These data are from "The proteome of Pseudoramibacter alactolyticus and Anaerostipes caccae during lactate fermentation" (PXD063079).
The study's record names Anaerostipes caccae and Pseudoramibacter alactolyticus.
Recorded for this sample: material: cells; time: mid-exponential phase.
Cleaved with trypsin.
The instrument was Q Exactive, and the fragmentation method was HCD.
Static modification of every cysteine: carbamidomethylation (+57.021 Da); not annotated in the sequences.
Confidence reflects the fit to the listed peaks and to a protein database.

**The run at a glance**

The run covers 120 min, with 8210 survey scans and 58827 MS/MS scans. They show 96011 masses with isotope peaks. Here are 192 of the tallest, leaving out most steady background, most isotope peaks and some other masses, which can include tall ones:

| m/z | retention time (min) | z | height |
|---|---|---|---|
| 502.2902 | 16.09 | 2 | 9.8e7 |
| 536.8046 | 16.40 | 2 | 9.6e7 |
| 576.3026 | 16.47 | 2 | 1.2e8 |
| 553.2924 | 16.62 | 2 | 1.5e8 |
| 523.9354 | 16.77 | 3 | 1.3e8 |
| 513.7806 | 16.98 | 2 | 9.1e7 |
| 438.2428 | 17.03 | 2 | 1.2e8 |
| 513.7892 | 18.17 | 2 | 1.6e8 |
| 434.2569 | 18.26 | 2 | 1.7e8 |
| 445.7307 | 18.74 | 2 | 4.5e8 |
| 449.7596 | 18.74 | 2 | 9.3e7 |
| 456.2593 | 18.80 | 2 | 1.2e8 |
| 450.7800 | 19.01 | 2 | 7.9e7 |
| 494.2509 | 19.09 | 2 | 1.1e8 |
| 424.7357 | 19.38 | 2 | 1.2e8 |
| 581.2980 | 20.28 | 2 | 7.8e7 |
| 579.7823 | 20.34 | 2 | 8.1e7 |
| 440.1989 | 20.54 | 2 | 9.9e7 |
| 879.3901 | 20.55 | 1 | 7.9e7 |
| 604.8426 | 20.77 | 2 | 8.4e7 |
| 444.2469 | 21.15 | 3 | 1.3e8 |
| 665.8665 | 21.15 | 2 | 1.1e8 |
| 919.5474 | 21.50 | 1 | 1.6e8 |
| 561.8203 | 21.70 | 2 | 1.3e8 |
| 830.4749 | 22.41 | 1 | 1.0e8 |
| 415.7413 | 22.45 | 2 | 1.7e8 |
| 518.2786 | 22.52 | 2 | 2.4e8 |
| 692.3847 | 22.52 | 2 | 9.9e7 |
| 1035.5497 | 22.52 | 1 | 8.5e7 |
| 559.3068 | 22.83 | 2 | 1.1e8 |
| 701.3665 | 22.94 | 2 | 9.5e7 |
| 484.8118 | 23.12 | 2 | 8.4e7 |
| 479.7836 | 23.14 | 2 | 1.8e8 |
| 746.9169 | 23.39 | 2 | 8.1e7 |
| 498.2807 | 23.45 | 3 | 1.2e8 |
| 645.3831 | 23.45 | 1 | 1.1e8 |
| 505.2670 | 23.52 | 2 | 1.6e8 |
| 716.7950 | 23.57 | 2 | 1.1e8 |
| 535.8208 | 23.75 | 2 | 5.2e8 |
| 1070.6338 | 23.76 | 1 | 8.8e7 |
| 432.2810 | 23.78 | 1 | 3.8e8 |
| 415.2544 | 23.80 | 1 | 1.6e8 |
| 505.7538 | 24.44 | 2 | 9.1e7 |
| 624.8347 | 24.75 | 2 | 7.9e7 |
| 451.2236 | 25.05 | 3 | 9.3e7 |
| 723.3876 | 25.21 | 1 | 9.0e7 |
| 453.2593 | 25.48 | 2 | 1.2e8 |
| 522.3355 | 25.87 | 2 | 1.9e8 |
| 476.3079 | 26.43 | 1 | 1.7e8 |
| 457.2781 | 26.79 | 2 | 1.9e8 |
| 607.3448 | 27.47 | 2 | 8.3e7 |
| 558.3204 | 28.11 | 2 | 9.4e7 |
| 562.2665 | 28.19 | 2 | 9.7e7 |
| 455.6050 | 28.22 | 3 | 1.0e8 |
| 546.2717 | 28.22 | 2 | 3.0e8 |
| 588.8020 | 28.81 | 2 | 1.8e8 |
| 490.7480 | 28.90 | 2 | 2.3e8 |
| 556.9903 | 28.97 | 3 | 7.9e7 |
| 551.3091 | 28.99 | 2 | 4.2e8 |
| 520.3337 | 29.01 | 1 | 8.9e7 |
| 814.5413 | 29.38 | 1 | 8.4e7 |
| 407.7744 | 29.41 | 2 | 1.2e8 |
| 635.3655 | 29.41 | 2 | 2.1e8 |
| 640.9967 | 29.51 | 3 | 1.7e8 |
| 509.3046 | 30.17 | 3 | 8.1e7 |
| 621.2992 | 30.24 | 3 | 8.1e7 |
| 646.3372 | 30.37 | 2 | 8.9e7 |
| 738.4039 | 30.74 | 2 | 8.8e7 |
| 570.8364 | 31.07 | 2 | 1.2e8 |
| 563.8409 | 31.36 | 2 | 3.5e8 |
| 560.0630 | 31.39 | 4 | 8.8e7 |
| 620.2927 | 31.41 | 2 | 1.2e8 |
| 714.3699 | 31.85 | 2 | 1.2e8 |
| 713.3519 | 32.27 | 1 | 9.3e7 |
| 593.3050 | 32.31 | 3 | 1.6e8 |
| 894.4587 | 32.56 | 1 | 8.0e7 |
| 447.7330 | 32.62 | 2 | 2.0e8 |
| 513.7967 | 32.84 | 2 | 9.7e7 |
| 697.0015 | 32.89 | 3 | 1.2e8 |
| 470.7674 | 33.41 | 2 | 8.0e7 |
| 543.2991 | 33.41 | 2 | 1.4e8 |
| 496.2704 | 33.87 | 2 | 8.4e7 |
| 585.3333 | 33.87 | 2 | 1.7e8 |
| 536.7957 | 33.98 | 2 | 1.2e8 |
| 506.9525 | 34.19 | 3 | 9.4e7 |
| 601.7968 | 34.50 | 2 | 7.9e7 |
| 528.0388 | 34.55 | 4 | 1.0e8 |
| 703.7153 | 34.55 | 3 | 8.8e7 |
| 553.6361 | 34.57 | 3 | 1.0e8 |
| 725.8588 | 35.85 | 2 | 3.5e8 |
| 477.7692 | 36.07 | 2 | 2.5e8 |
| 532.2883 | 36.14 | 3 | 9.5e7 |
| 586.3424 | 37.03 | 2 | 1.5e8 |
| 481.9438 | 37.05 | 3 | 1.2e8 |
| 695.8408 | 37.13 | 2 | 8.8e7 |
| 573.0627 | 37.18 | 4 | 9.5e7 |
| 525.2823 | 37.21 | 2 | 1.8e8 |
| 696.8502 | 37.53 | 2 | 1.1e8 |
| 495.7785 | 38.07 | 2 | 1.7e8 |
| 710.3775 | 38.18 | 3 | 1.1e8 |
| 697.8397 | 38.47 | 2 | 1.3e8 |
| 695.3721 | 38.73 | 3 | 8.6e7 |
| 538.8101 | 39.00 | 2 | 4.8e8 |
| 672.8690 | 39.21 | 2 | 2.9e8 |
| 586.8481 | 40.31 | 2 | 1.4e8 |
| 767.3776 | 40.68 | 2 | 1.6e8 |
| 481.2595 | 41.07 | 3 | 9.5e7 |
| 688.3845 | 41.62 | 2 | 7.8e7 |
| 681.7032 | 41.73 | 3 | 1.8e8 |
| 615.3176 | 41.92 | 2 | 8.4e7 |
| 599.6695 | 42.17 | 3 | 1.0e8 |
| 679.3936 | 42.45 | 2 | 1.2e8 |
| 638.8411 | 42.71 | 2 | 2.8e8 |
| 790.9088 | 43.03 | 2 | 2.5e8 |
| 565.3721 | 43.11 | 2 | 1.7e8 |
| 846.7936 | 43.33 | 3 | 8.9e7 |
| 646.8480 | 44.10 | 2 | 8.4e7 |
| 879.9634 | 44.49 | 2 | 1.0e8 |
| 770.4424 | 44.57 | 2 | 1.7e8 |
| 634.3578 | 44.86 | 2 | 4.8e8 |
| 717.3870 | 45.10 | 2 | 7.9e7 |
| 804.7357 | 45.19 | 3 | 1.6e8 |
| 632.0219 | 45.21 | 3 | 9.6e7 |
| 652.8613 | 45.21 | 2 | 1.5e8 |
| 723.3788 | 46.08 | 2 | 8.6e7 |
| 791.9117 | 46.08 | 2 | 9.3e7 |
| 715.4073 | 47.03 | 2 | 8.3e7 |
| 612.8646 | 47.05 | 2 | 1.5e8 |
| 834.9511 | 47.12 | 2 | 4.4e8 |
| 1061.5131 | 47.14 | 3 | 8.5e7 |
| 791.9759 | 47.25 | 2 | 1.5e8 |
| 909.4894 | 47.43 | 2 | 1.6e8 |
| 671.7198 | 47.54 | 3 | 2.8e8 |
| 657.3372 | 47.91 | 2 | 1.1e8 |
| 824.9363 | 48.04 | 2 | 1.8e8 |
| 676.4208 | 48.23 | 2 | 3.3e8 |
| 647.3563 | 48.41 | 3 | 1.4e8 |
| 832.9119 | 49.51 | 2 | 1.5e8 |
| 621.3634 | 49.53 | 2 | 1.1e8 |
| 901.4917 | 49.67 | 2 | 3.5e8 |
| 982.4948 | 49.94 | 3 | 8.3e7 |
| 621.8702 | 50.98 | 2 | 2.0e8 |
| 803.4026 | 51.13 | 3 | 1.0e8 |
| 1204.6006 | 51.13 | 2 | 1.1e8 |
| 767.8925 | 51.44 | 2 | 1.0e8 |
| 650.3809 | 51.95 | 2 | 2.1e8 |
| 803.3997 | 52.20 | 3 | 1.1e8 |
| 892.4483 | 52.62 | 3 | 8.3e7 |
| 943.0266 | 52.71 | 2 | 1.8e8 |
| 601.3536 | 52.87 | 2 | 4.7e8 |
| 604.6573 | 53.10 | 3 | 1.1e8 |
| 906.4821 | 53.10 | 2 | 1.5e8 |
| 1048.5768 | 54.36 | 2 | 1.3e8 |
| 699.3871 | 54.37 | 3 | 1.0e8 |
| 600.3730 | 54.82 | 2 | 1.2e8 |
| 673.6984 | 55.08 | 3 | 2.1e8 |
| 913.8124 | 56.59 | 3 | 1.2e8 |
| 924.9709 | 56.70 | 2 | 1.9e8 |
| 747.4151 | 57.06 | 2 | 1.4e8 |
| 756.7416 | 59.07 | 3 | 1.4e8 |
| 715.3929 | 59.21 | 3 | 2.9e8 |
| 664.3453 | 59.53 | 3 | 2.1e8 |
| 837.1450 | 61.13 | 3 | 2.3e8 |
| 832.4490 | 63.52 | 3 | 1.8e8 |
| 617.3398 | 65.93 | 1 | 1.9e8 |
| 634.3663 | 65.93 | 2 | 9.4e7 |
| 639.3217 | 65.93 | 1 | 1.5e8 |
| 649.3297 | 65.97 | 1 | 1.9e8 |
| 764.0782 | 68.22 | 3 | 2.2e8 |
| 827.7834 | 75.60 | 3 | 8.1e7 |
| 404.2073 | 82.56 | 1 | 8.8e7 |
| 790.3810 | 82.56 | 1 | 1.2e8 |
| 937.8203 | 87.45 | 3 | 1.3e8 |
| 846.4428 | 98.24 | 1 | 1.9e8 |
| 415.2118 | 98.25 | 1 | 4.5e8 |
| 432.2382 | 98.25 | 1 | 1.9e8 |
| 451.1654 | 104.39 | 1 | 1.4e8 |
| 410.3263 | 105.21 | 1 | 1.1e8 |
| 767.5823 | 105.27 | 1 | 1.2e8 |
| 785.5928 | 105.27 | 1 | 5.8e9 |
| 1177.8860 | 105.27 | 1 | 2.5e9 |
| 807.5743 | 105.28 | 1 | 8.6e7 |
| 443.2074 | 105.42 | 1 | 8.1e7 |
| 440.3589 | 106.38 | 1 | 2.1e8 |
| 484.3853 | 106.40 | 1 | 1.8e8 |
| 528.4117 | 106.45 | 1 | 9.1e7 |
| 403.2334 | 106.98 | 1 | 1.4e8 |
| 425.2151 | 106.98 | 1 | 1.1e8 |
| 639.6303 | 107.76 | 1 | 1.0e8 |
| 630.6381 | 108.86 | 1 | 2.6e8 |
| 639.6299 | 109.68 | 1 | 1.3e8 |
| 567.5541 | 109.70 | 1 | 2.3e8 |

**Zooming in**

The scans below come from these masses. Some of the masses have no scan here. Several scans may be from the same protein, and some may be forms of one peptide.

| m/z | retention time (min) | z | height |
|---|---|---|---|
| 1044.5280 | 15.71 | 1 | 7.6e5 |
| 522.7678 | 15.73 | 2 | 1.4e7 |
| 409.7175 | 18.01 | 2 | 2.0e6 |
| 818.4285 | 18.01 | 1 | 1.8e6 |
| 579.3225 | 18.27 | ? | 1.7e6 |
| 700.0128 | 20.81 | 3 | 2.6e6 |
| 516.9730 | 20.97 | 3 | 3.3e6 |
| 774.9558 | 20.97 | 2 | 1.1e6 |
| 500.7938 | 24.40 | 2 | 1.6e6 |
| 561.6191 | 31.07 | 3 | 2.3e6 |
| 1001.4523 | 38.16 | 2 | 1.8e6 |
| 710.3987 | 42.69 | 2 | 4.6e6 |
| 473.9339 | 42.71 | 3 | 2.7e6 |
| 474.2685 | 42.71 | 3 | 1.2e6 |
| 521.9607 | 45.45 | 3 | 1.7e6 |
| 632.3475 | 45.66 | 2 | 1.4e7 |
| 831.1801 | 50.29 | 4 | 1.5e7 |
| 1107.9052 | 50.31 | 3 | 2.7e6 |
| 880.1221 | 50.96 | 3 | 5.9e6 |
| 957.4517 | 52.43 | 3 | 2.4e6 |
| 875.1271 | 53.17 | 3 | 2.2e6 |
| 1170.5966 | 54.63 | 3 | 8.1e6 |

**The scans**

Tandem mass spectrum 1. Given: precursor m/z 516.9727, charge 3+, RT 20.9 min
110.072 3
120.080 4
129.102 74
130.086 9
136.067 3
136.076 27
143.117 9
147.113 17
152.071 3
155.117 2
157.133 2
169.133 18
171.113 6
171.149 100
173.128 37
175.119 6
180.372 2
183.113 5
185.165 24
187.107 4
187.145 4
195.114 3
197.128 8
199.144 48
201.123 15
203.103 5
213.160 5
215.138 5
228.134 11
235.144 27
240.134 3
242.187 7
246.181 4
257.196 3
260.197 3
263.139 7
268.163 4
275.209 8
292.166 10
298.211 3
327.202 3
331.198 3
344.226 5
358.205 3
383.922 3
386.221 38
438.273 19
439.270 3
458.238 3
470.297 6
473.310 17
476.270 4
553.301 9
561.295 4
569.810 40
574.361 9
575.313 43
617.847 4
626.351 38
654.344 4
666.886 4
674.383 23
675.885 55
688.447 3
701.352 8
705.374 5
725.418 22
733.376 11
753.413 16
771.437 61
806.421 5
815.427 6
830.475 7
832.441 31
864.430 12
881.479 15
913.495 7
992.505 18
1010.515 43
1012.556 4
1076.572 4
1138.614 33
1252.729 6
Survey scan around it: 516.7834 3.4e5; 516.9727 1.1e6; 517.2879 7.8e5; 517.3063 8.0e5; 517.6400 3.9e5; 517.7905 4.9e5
Peaks accounted for: 171.15 is a2, 129.10 is y1-H2O, 675.89 is y11^2, 199.14 is b2, 1010.52 is y8, 569.81 is y9^2, 626.35 is y10^2, 173.13 is int SL-CO, 1138.61 is y9, 136.08 is imm Y, 185.17 is int VI-CO, 725.42 is y12^2, 438.27 is y3, 992.51 is y8-H2O, 147.11 is y1, 753.41 is y6, 201.12 is int SL, 881.48 is y7, 292.17 is int YK, 553.30 is y4, 130.09 is y1-NH3, 275.21 is y2, 242.19 is int IK, 470.30 is int VIKE, 213.16 is int VI, 183.11 is int SL-H2O, 617.85 is y10-NH3^2, 666.89 is y11-H2O^2, 561.30 is y9-NH3^2, 298.21 is b3, 257.20 is y2-H2O
Leading candidate: VVVIKEQSLDYKK
Confidence in the match: 0.99

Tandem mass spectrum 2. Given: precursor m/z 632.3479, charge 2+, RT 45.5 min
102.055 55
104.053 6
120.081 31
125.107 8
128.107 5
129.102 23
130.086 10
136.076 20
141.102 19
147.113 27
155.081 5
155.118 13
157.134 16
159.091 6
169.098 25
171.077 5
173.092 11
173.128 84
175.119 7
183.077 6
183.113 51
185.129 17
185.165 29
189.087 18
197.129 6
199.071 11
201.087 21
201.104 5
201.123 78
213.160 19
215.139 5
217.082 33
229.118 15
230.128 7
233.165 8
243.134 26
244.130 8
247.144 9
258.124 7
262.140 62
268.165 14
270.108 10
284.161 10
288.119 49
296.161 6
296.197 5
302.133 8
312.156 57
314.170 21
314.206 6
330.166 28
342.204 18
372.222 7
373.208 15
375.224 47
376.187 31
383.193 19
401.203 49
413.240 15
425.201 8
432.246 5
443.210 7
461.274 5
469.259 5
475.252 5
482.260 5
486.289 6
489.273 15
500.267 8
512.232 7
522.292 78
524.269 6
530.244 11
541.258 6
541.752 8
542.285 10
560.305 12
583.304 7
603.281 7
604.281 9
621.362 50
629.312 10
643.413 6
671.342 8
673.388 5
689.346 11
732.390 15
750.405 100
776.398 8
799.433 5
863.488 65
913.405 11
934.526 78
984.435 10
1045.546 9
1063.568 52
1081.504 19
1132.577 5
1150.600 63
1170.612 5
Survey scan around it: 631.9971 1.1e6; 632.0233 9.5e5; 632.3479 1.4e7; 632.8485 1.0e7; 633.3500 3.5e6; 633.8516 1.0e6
Peaks accounted for: 750.41 is y6, 173.13 is a2, 522.29 is y4, 934.53 is y8, 201.12 is b2, 863.49 is y7, 1150.60 is y10, 262.14 is y2, 312.16 is b3-H2O, 102.06 is imm E, 1063.57 is y9, 183.11 is b2-H2O, 621.36 is y5, 401.20 is b4, 288.12 is int SEA, 375.22 is y3, 217.08 is int SE, 120.08 is imm F, 376.19 is int EVF, 330.17 is b3, 147.11 is y1, 243.13 is int IE, 129.10 is y1-H2O, 201.09 is int EA, 314.17 is int EAI, 383.19 is b4-H2O, 189.09 is int SE-CO, 342.20 is int IEV, 185.13 is int AI, 157.13 is int AI-CO, 489.27 is int IEVF, 373.21 is a4, 229.12 is int EV, 413.24 is int AIEV, 732.39 is y6-H2O, 199.07 is int SE-H2O, 173.09 is int EA-CO, 270.11 is int SEA-H2O, 130.09 is y1-NH3, 247.14 is int VF, 244.13 is y2-H2O, 443.21 is int EAIE, 296.16 is int EAI-H2O, 183.08 is int EA-H2O, 475.25 is int VFID, 432.25 is y7^2, 215.14 is int IE-CO
Leading candidate: LSEAIEVFIDK
Confidence in the match: 0.99

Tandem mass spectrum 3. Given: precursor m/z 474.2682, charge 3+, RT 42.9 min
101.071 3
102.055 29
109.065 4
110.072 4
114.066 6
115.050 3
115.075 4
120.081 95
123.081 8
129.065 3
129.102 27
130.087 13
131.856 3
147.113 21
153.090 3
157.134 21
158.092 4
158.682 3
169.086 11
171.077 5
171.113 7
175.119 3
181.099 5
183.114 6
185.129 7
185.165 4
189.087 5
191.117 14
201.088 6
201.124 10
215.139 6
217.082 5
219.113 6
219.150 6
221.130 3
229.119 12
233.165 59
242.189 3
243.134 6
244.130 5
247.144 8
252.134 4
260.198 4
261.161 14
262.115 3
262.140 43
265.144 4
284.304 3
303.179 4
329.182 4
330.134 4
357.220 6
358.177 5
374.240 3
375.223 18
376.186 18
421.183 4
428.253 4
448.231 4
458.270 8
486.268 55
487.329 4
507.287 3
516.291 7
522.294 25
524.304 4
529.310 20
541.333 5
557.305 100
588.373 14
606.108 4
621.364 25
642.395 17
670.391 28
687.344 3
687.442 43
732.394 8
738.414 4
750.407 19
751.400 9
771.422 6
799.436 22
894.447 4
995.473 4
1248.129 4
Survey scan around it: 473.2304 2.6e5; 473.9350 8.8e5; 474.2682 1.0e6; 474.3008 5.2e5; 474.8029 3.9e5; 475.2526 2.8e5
Peaks accounted for: 557.31 is b5, 120.08 is imm F, 233.17 is int FI-CO, 486.27 is b4, 262.14 is y2, 102.06 is imm E, 670.39 is b6, 129.10 is y1-H2O, 621.36 is y5, 522.29 is y4, 799.44 is b7, 157.13 is int AI-CO, 147.11 is y1, 529.31 is a5, 750.41 is y6, 375.22 is y3, 376.19 is int EVF, 642.40 is a6, 261.16 is int FI, 130.09 is y1-NH3, 229.12 is int EV, 201.12 is int LS, 458.27 is a4, 247.14 is int VF, 732.39 is y6-H2O, 185.13 is int AI, 215.14 is int IE-CO, 201.09 is int EA, 183.11 is int LS-H2O, 219.15 is int VF-CO, 243.13 is int IE, 357.22 is b3, 244.13 is y2-H2O, 189.09 is int SE-CO, 217.08 is int SE, 358.18 is int EVF-H2O
Leading candidate: RLSEAIEVFIDK with an M+1 precursor
Confidence in the match: 0.99

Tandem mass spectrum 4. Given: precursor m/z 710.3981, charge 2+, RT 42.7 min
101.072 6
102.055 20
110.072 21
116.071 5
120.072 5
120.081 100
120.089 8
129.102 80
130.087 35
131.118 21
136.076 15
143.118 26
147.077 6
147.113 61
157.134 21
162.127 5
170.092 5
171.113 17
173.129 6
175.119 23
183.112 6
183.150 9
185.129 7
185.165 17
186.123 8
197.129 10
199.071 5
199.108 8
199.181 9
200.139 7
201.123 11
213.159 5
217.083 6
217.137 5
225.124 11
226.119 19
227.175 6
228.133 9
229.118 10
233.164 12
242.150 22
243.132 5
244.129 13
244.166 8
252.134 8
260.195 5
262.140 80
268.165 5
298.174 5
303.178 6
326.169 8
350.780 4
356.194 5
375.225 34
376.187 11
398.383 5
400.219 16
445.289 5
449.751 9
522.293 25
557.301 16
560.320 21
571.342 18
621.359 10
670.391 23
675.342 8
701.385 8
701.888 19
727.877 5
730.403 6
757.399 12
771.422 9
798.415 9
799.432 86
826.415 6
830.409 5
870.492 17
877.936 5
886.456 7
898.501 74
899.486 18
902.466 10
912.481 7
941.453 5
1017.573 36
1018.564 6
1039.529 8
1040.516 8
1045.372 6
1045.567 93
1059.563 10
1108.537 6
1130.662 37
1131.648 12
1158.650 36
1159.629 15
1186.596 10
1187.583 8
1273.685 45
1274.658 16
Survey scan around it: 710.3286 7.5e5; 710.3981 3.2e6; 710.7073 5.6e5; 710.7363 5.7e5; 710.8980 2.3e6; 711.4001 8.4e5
Relative to scan 2, this peptide measures about 156.10 Da heavier. The peaks in common include scan 2's y1, y2, y3, y4 and y5. Shifted by that mass: scan 2's b4 to 557.30 (b5 here).
Peaks accounted for: 120.08 is imm F, 1045.57 is b9, 799.43 is b7, 129.10 is y1-H2O, 262.14 is y2, 898.50 is b8, 147.11 is y1, 1273.69 is b11, 1130.66 is a10, 1158.65 is b10, 1017.57 is a9, 130.09 is y1-NH3, 375.23 is y3, 522.29 is y4, 670.39 is b6, 157.13 is int AI-CO, 102.06 is imm E, 701.89 is precursor-NH3^2, 557.30 is b5, 400.22 is b7^2, 244.13 is y2-H2O, 201.12 is int LS, 225.12 is int IE-H2O, 376.19 is int EVF, 621.36 is y5, 229.12 is int EV, 449.75 is b8^2, 701.39 is precursor-H2O^2, 185.13 is int AI, 217.08 is int SE, 173.13 is int LS-CO, 183.11 is int LS-H2O, 199.07 is int SE-H2O, 243.13 is int IE
Leading candidate: RLSEAIEVFIDK
Confidence in the match: 0.99
Further peaks fit a co-eluting peptide: LQNIM[+15.9949]VNIFHNLDDAAKR [z=3] - 175.12 is y1, 242.15 is b2, 356.19 is b3, 445.29 is y4, 560.32 is y5, 675.34 is y6, 902.47 is y8, 1039.53 is y9, 1186.60 is y10

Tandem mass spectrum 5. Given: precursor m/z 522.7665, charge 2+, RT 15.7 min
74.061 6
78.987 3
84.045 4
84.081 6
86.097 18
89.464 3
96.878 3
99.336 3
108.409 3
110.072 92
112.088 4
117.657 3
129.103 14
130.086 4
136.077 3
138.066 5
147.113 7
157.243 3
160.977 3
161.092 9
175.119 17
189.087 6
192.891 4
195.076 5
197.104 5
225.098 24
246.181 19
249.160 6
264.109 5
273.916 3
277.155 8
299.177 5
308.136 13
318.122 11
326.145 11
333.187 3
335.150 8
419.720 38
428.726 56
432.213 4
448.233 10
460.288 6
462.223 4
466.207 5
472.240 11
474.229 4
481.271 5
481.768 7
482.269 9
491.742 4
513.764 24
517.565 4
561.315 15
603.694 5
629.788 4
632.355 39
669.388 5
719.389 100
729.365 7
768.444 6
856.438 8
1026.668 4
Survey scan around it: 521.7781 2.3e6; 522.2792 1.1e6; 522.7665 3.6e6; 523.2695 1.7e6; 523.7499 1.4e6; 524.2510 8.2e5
Peaks accounted for: 719.39 is y6, 110.07 is imm H, 428.73 is y7^2, 632.36 is y5, 419.72 is y7-H2O^2, 225.10 is int SH, 513.76 is precursor-H2O^2, 86.10 is imm L/I, 175.12 is y1, 561.32 is y4, 308.14 is b3-H2O, 326.15 is b3, 318.12 is y2-NH3, 472.24 is y8^2, 448.23 is y3, 161.09 is a2, 856.44 is y7, 335.15 is y2, 74.06 is a1, 189.09 is b2, 197.10 is int SH-CO, 466.21 is b5-H2O, 112.09 is imm R-NH3
Leading candidate: TSHSAIICR
Confidence in the match: 0.99

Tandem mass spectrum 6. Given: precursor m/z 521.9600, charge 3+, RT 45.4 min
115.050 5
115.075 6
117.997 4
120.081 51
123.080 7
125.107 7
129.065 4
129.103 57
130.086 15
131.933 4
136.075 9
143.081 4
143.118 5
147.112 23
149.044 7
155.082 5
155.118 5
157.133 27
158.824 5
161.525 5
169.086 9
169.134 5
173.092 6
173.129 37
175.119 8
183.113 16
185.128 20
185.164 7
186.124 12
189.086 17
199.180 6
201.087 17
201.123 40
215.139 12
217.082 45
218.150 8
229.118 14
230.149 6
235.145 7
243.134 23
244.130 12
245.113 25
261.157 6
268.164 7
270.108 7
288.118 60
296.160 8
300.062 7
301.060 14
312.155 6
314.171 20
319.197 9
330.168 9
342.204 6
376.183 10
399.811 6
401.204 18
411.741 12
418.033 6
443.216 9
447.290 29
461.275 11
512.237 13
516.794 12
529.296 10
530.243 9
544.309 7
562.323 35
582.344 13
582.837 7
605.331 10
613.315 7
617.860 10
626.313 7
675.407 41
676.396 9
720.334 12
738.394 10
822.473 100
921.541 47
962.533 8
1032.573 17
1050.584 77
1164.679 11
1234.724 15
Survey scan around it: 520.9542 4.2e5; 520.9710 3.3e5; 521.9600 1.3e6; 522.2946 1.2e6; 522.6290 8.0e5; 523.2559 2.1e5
Compared with scan 2, the neutral mass is about 300.18 Da heavier. The peaks in common include scan 2's b2, b3, b4 and y1. Shifted by that mass: scan 2's y2 to 562.32 (y5 here), y3 to 675.41 (y6 here), y4 to 822.47 (y7 here), y5 to 921.54 (y8 here), y6 to 1050.58 (y9 here).
Peaks accounted for: 822.47 is y7, 1050.58 is y9, 288.12 is int SEA, 129.10 is y1-H2O, 120.08 is imm F, 921.54 is y8, 217.08 is int SE, 675.41 is y6, 201.12 is b2, 173.13 is a2, 562.32 is y5, 447.29 is y4, 157.13 is int AI-CO, 243.13 is int IE, 147.11 is y1, 185.13 is int AI, 314.17 is int EAI, 401.20 is b4, 201.09 is int EA, 189.09 is int SE-CO, 1032.57 is y9-H2O, 183.11 is b2-H2O, 130.09 is y1-NH3, 1234.72 is y11, 229.12 is int EV, 582.34 is y10^2, 516.79 is y9-H2O^2, 215.14 is int IE-CO, 244.13 is int DK, 411.74 is y7^2, 461.28 is y8^2, 617.86 is y11^2, 330.17 is b3, 319.20 is y3, 443.22 is int EAIE, 218.15 is y2, 296.16 is int EAI-H2O, 544.31 is y5-H2O, 270.11 is int SEA-H2O, 173.09 is int TA, 342.20 is int IEV, 312.16 is b3-H2O, 230.15 is int KT, 155.08 is int TA-H2O
Leading candidate: LSEAIEVFIDKTAK
Confidence in the match: 0.99

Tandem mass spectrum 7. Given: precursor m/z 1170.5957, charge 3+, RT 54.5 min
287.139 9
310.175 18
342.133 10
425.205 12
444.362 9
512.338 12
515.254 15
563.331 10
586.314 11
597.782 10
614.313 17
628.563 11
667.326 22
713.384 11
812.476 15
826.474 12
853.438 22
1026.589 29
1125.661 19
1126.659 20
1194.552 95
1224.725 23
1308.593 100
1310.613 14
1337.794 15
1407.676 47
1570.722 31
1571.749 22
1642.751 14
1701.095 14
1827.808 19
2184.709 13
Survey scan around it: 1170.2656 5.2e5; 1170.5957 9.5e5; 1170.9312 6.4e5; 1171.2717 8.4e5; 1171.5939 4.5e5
Peaks accounted for: 1308.59 is y11, 1194.55 is y10, 1407.68 is y12, 1570.72 is y13, 1026.59 is b10, 1224.73 is b12, 853.44 is y7, 667.33 is y5, 1126.66 is b11 13C, 1125.66 is b11, 1827.81 is y16, 310.18 is y2, 1337.79 is b13, 812.48 is b8, 512.34 is b5, 425.21 is y3, 563.33 is b11^2, 597.78 is y10^2
Leading candidate: IVSIVKDGDVVVLDGATGEAYVNPEDSVLEDYK with an M+1 precursor
Confidence in the match: 0.90

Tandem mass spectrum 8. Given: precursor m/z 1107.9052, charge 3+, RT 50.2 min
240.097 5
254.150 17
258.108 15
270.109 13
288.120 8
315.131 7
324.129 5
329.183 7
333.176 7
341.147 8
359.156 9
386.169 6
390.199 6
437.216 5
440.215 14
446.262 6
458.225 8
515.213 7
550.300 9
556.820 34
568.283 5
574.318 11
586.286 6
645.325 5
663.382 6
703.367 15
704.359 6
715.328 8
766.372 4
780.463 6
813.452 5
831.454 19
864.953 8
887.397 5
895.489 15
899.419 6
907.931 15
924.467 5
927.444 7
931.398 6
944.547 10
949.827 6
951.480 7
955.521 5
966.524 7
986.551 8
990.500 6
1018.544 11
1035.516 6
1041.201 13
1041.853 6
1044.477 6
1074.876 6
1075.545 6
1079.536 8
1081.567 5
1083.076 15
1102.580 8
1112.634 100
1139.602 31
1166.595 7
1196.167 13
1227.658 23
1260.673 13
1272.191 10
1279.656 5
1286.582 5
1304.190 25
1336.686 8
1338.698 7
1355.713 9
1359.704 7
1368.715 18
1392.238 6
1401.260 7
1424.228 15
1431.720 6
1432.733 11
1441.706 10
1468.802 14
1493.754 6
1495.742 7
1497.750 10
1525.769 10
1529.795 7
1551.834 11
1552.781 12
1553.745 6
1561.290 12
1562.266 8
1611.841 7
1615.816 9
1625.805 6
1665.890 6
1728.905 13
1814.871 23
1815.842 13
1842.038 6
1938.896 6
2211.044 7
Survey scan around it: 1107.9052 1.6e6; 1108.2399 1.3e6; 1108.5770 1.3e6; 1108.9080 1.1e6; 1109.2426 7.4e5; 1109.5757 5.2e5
Peaks accounted for: 1112.63 is y10, 556.82 is y10^2, 1139.60 is y20^2, 1304.19 is y23^2, 1227.66 is y11, 831.45 is y7, 1368.72 is y24^2, 254.15 is b3-H2O, 703.37 is y6, 1083.08 is y19^2, 1424.23 is y25-NH3^2, 258.11 is int EQ, 440.22 is b5-H2O, 1468.80 is y13, 1041.20 is y28^3, 1728.91 is y15, 1260.67 is y22^2, 1196.17 is y21^2, 1552.78 is b28^2, 1561.29 is y28^2, 1432.73 is y25^2, 1551.83 is y14-CH4SO, 574.32 is y5, 1018.54 is y18^2, 1525.77 is y27^2, 944.55 is y8, 1272.19 is y23-CH4SO^2, 359.16 is int TAGE, 1615.82 is y14, 1355.71 is y12, 458.23 is b5, 341.15 is int QDP, 986.55 is y18-CH4SO^2, 715.33 is b7, 864.95 is y15^2, 1611.84 is y29^2, 329.18 is b4, 315.13 is int GEQ, 1338.70 is y12-NH3, 927.44 is b17^2, 333.18 is y3, 1359.70 is y24-H2O^2, 586.29 is b6, 446.26 is y4, 1044.48 is b10, 931.40 is b9, 386.17 is int AGEQ, 1842.04 is y16, 1074.88 is y29^3, 568.28 is b6-H2O, 437.22 is int LEGH, 240.10 is int EQ-H2O, 324.13 is int EGH, 813.45 is y7-H2O
Leading candidate: VTAGEQESEILEGHILM[+15.9949]IQDPAIKEQIDAK
Confidence in the match: 0.99

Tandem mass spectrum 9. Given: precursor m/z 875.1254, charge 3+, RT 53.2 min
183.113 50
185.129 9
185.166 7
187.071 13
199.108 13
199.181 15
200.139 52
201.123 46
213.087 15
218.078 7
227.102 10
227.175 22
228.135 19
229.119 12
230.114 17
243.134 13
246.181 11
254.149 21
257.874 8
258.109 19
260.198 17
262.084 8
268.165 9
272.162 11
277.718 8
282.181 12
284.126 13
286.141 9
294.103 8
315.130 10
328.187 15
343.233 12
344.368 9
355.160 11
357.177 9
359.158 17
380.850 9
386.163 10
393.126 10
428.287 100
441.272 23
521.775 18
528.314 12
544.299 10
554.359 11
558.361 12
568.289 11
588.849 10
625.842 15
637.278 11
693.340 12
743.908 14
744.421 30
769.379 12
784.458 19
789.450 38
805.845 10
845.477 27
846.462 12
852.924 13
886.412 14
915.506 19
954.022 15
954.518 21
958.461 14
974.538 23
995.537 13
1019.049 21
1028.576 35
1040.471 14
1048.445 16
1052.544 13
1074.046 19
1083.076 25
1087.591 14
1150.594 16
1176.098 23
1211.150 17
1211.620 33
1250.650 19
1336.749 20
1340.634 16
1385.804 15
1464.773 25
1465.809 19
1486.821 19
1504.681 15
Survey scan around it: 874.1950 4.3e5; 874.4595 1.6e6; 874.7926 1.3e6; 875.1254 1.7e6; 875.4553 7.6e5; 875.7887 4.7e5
Peaks accounted for: 428.29 is y4, 183.11 is b2-H2O, 201.12 is b2, 789.45 is y14^2, 1028.58 is y9, 1464.77 is y13, 254.15 is b3-H2O, 954.52 is y17^2 13C, 784.46 is y7, 258.11 is int AGE, 1074.05 is y19-NH3^2, 915.51 is y8, 359.16 is int TAGE, 230.11 is int TAG, 260.20 is y2, 954.02 is y17^2, 284.13 is int DPA, 282.18 is int PAI, 272.16 is b3, 315.13 is int GEQ, 357.18 is int IQD
Leading candidate: VTAGEQESEILEGHILMIQDPAIK with an M+2 precursor
Confidence in the match: 0.55
Close rivals: VTAGEQ[+0.9840]ESEILEGHILMIQDPAIK with an M+1 precursor (0.30)
A deamidated peptide is hard to tell from a heavier isotope of the unmodified one.

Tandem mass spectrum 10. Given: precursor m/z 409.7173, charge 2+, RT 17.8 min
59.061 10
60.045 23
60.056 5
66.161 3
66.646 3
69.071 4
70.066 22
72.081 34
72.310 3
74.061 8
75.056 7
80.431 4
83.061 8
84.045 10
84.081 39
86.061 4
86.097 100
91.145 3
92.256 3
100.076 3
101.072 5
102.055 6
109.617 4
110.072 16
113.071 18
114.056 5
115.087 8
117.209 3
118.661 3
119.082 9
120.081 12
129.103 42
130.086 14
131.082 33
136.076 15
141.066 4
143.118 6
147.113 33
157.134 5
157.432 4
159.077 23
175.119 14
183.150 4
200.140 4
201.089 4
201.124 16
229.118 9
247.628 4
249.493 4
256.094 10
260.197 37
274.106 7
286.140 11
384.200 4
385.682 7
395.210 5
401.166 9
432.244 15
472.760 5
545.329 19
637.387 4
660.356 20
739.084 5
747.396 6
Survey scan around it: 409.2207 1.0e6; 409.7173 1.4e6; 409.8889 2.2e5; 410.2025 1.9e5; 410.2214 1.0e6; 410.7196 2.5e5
Peaks accounted for: 86.10 is imm L/I, 129.10 is y1-H2O, 84.08 is imm K-NH3, 260.20 is y2, 131.08 is a2, 147.11 is y1, 60.05 is imm S, 159.08 is b2, 660.36 is y6, 545.33 is y5, 201.12 is int DL-CO, 432.24 is y4, 130.09 is y1-NH3, 286.14 is int DLG, 256.09 is b3-H2O, 229.12 is int DL, 401.17 is int DLGD, 274.11 is b3, 747.40 is y7, 141.07 is b2-H2O
Leading candidate: ASDLGDIK
Confidence in the match: 0.98

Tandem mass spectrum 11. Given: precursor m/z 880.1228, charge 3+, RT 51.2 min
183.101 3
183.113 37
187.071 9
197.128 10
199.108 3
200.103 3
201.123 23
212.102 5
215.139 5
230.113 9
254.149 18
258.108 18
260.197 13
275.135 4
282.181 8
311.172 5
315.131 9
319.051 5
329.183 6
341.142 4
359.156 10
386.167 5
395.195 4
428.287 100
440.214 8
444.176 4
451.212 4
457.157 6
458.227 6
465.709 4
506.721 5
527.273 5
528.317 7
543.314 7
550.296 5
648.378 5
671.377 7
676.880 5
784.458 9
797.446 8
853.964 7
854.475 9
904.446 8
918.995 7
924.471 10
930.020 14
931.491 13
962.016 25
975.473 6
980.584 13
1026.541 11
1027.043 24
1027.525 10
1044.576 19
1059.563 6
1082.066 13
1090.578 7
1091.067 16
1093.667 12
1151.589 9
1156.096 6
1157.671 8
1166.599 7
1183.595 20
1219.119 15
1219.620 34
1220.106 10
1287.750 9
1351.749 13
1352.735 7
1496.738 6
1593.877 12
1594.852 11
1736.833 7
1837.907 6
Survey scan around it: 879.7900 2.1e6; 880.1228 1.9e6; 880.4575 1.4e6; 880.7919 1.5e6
Peaks accounted for: 428.29 is y4, 183.11 is b2-H2O, 1219.62 is y22^2 13C, 962.02 is y17^2, 1027.04 is y18^2 13C, 201.12 is b2, 1183.60 is y21^2, 1044.58 is y9, 258.11 is int EQ, 254.15 is b3-H2O, 1219.12 is y22^2, 930.02 is y17-CH4SO^2, 931.49 is y8, 260.20 is y2, 980.58 is y9-CH4SO, 1351.75 is y12, 1082.07 is y19-NH3^2, 1593.88 is y14, 1093.67 is y10-CH4SO, 1026.54 is y18^2, 359.16 is int TAGE, 784.46 is y7, 230.11 is int TAG, 187.07 is int GE, 315.13 is int GEQ, 1287.75 is y12-CH4SO, 797.45 is y14^2, 282.18 is int PAI, 440.21 is b5-H2O, 1157.67 is y10, 671.38 is y6, 543.31 is y5, 1090.58 is y19^2, 329.18 is b4, 458.23 is b5, 975.47 is b18-NH3^2, 386.17 is int AGEQ, 212.10 is int TAG-H2O, 311.17 is b4-H2O, 444.18 is int GEQE
Leading candidate: VTAGEQESEILEGHILM[+15.9949]IQDPAIK with an M+1 precursor
Confidence in the match: 0.99

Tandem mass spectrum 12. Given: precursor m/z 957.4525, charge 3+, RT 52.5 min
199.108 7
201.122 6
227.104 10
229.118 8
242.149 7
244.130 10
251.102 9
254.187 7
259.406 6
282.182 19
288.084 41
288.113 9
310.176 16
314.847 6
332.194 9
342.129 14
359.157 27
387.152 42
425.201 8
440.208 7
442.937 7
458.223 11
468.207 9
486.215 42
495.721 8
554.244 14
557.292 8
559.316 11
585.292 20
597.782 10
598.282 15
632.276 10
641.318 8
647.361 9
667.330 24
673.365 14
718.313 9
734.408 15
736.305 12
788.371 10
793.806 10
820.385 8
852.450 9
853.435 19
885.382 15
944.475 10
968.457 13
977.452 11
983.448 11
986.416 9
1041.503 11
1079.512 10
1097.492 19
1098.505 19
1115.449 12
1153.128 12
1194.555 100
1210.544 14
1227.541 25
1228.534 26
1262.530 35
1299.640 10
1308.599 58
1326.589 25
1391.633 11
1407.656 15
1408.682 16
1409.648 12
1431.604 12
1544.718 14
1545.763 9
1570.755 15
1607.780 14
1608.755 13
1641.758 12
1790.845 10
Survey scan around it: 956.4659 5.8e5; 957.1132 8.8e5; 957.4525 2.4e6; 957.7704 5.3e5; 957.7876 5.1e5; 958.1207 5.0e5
Peaks accounted for: 1194.56 is y10, 1308.60 is y11, 387.15 is b4, 486.22 is b5, 288.08 is b3, 359.16 is a4, 667.33 is y5, 585.29 is b6, 1098.51 is y9 13C, 1097.49 is y9, 853.44 is y7, 310.18 is y2, 598.28 is y10^2 13C, 1407.66 is y12, 1570.76 is y13, 554.24 is y4, 1210.54 is b13-H2O, 342.13 is int PED, 968.46 is y8, 1641.76 is y14, 458.22 is a5, 227.10 is int PE, 597.78 is y10^2, 468.21 is b5-H2O, 425.20 is y3, 557.29 is a6, 641.32 is int PEDSVL, 229.12 is int LD, 199.11 is int PE-CO, 201.12 is int LD-CO
Leading candidate: DGDVVVLDGATGEAYVNPEDSVLEDYK with an M+1 precursor
Confidence in the match: 0.99

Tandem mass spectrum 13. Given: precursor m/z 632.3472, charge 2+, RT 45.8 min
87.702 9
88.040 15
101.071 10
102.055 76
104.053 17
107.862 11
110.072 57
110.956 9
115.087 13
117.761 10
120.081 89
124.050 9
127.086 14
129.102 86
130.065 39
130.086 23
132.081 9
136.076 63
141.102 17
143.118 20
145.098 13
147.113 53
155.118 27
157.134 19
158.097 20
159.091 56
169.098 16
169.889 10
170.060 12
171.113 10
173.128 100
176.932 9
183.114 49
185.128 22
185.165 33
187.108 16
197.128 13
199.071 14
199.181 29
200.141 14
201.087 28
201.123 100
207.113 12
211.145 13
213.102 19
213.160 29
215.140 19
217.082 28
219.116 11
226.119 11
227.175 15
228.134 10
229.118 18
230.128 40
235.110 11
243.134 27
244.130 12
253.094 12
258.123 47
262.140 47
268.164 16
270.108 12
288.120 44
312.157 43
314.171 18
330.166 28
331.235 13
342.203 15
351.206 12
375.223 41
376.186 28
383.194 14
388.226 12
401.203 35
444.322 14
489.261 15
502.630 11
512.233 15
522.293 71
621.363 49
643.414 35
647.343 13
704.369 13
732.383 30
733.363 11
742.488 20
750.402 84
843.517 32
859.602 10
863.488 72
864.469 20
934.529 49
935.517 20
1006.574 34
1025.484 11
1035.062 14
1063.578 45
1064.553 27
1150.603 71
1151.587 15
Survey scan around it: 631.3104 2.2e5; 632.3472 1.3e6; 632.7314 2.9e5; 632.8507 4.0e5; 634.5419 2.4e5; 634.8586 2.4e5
The same precursor as scan 2 and at about the same time. The peaks in common include scan 2's y3, y4, y5, y6, y7, y8, y9 and y10.
Peaks accounted for: 173.13 is a2, 201.12 is b2, 120.08 is imm F, 129.10 is y1-H2O, 750.40 is y6, 102.06 is imm E, 863.49 is y7, 1150.60 is y10, 522.29 is y4, 147.11 is y1, 934.53 is y8, 621.36 is y5, 183.11 is b2-H2O, 262.14 is y2, 1063.58 is y9, 288.12 is int SEA, 312.16 is b3-H2O, 375.22 is y3, 401.20 is b4, 217.08 is int SE, 201.09 is int EA, 330.17 is b3, 376.19 is int EVF, 243.13 is int IE, 130.09 is y1-NH3, 185.13 is int AI, 215.14 is int IE-CO, 157.13 is int AI-CO, 314.17 is int EAI, 229.12 is int EV, 88.04 is imm D, 342.20 is int IEV, 383.19 is b4-H2O, 199.07 is int SE-H2O, 244.13 is y2-H2O, 270.11 is int SEA-H2O
Leading candidate: LSEAIEVFIDK
Confidence in the match: 0.99

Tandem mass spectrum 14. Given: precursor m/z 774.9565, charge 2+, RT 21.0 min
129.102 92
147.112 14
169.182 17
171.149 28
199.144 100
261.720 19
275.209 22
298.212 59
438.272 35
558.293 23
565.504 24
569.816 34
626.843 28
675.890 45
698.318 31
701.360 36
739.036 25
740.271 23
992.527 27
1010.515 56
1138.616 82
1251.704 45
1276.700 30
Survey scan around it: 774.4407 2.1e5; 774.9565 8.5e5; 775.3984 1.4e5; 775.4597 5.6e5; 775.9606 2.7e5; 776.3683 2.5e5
The same neutral mass as scan 1, in a different charge state and at about the same time. Shared peaks include that scan's b3, y1, y2, y3, y8, y9, y9^2 and y11^2.
Peaks accounted for: 199.14 is b2, 129.10 is y1-H2O, 1138.62 is y9, 298.21 is b3, 1010.52 is y8, 1251.70 is y10, 675.89 is y11^2, 438.27 is y3, 569.82 is y9^2, 171.15 is a2, 275.21 is y2, 147.11 is y1
Leading candidate: VVVIKEQSLDYKK
Confidence in the match: 0.99

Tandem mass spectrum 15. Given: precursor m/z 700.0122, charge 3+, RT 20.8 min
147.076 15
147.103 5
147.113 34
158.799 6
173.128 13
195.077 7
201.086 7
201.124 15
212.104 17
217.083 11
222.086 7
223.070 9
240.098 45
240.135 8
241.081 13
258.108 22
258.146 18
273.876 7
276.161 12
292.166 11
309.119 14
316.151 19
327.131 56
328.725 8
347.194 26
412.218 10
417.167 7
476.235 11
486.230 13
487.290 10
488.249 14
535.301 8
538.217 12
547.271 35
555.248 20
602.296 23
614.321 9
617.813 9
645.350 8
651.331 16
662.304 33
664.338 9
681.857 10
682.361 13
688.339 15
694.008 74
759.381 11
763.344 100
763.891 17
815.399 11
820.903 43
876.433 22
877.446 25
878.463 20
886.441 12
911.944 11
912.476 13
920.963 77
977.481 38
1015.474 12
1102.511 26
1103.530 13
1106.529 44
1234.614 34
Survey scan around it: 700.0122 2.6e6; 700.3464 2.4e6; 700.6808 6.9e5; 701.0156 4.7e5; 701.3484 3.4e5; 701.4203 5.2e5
Peaks accounted for: 763.34 is y7, 920.96 is y16^2, 694.01 is precursor-H2O^3, 327.13 is b3-H2O, 240.10 is b2-H2O, 1106.53 is y10, 820.90 is y14^2, 977.48 is y9, 547.27 is y5, 1234.61 is y11, 147.11 is y1, 662.30 is y6, 347.19 is y3, 877.45 is y15^2, 258.11 is b2, 876.43 is y8, 555.25 is b5-H2O, 316.15 is int SLD, 258.15 is y2-H2O, 201.12 is int SL, 488.25 is b8-NH3^2, 682.36 is y12^2 13C, 241.08 is b2-NH3, 173.13 is int SL-CO, 1103.53 is b9-H2O, 911.94 is b16^2, 217.08 is int TD, 476.24 is y4, 292.17 is int YK, 681.86 is y12^2, 487.29 is int KKET, 617.81 is y11^2, 201.09 is int AE
Leading candidate: EQSLDYKKETITDAEAEK
Confidence in the match: 0.99

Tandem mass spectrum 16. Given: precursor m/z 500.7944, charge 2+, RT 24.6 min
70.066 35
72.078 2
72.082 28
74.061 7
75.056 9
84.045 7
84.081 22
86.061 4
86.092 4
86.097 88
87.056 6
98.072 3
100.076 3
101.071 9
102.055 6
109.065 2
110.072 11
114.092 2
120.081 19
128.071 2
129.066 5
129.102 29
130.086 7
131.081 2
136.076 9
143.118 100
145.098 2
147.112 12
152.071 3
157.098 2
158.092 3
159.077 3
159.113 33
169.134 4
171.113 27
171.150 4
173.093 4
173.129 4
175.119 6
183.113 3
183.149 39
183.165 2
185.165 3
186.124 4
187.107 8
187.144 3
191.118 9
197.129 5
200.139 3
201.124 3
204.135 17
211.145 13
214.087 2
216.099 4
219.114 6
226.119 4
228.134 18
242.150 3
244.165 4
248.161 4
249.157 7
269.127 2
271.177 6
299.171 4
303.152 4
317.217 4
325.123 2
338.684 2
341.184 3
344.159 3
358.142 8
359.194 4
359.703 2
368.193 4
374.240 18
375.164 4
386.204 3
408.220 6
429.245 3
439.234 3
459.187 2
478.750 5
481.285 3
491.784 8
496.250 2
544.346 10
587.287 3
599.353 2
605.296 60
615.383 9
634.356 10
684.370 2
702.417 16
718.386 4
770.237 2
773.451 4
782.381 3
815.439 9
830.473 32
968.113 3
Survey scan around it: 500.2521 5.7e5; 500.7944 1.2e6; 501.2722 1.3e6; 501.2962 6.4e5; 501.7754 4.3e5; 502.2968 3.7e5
Peaks accounted for: 143.12 is a2, 86.10 is imm L/I, 830.47 is y10, 129.10 is y1-H2O, 171.11 is b2, 84.08 is imm K-NH3, 228.13 is b3, 374.24 is y4, 204.14 is y2, 702.42 is y8, 147.11 is y1, 544.35 is y6, 101.07 is int GA-CO, 615.38 is y7, 187.11 is y2-NH3, 491.78 is precursor-H2O^2, 130.09 is y1-NH3, 271.18 is a4, 129.07 is int GA, 216.10 is int GAS, 368.19 is b5-H2O, 317.22 is y3, 299.17 is b4, 773.45 is y9, 186.12 is y2-H2O, 242.15 is int IGA, 159.08 is int AS, 200.14 is a3, 386.20 is b5, 439.23 is b6-H2O, 131.08 is int AS-CO, 496.25 is b7-H2O, 684.37 is b9
Leading candidate: GIGASAGIGIGK
Confidence in the match: 0.99

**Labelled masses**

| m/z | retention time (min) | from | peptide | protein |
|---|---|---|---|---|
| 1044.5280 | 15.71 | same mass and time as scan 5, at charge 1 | TSHSAIICR | ptsP |
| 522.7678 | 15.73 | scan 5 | TSHSAIICR | ptsP |
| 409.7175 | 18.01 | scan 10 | ASDLGDIK | ptsP |
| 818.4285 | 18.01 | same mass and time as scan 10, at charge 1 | ASDLGDIK | ptsP |
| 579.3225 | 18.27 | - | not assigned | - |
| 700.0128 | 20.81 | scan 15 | EQSLDYKKETITDAEAEK | ptsP |
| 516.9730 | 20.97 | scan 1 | VVVIKEQSLDYKK | ptsP |
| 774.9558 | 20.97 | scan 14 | VVVIKEQSLDYKK | ptsP |
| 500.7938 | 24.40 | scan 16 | GIGASAGIGIGK | ptsP |
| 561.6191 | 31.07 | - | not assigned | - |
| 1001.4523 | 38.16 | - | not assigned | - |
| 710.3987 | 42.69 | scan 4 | RLSEAIEVFIDK | ptsP |
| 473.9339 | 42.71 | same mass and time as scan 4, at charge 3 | RLSEAIEVFIDK | ptsP |
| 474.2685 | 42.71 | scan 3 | RLSEAIEVFIDK with an M+1 precursor | ptsP |
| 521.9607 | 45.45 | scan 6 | LSEAIEVFIDKTAK | ptsP |
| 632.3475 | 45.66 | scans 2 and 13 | LSEAIEVFIDK | ptsP |
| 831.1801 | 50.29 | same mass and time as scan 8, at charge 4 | VTAGEQESEILEGHILM[+15.9949]IQDPAIKEQIDAK | ptsP |
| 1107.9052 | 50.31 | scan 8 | VTAGEQESEILEGHILM[+15.9949]IQDPAIKEQIDAK | ptsP |
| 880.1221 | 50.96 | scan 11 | VTAGEQESEILEGHILM[+15.9949]IQDPAIK with an M+1 precursor | ptsP |
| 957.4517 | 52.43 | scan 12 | DGDVVVLDGATGEAYVNPEDSVLEDYK with an M+1 precursor | ptsP |
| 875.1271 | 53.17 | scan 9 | VTAGEQESEILEGHILMIQDPAIK with an M+2 precursor (uncertain) | ptsP |
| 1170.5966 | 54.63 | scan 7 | IVSIVKDGDVVVLDGATGEAYVNPEDSVLEDYK with an M+1 precursor | ptsP |

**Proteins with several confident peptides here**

- Scans 1, 2, 3, 4, 5, 6, 7, 8, 9, 10, 11, 12, 13, 14, 15 and 16: 12 peptides of Phosphoenolpyruvate-protein phosphotransferase (ptsP, B0MJA7, Anaerostipes caccae). These scans cover residues 4-38, 40-54, 61-90, 125-132, 185-193 and 206-238 of its 569 residues.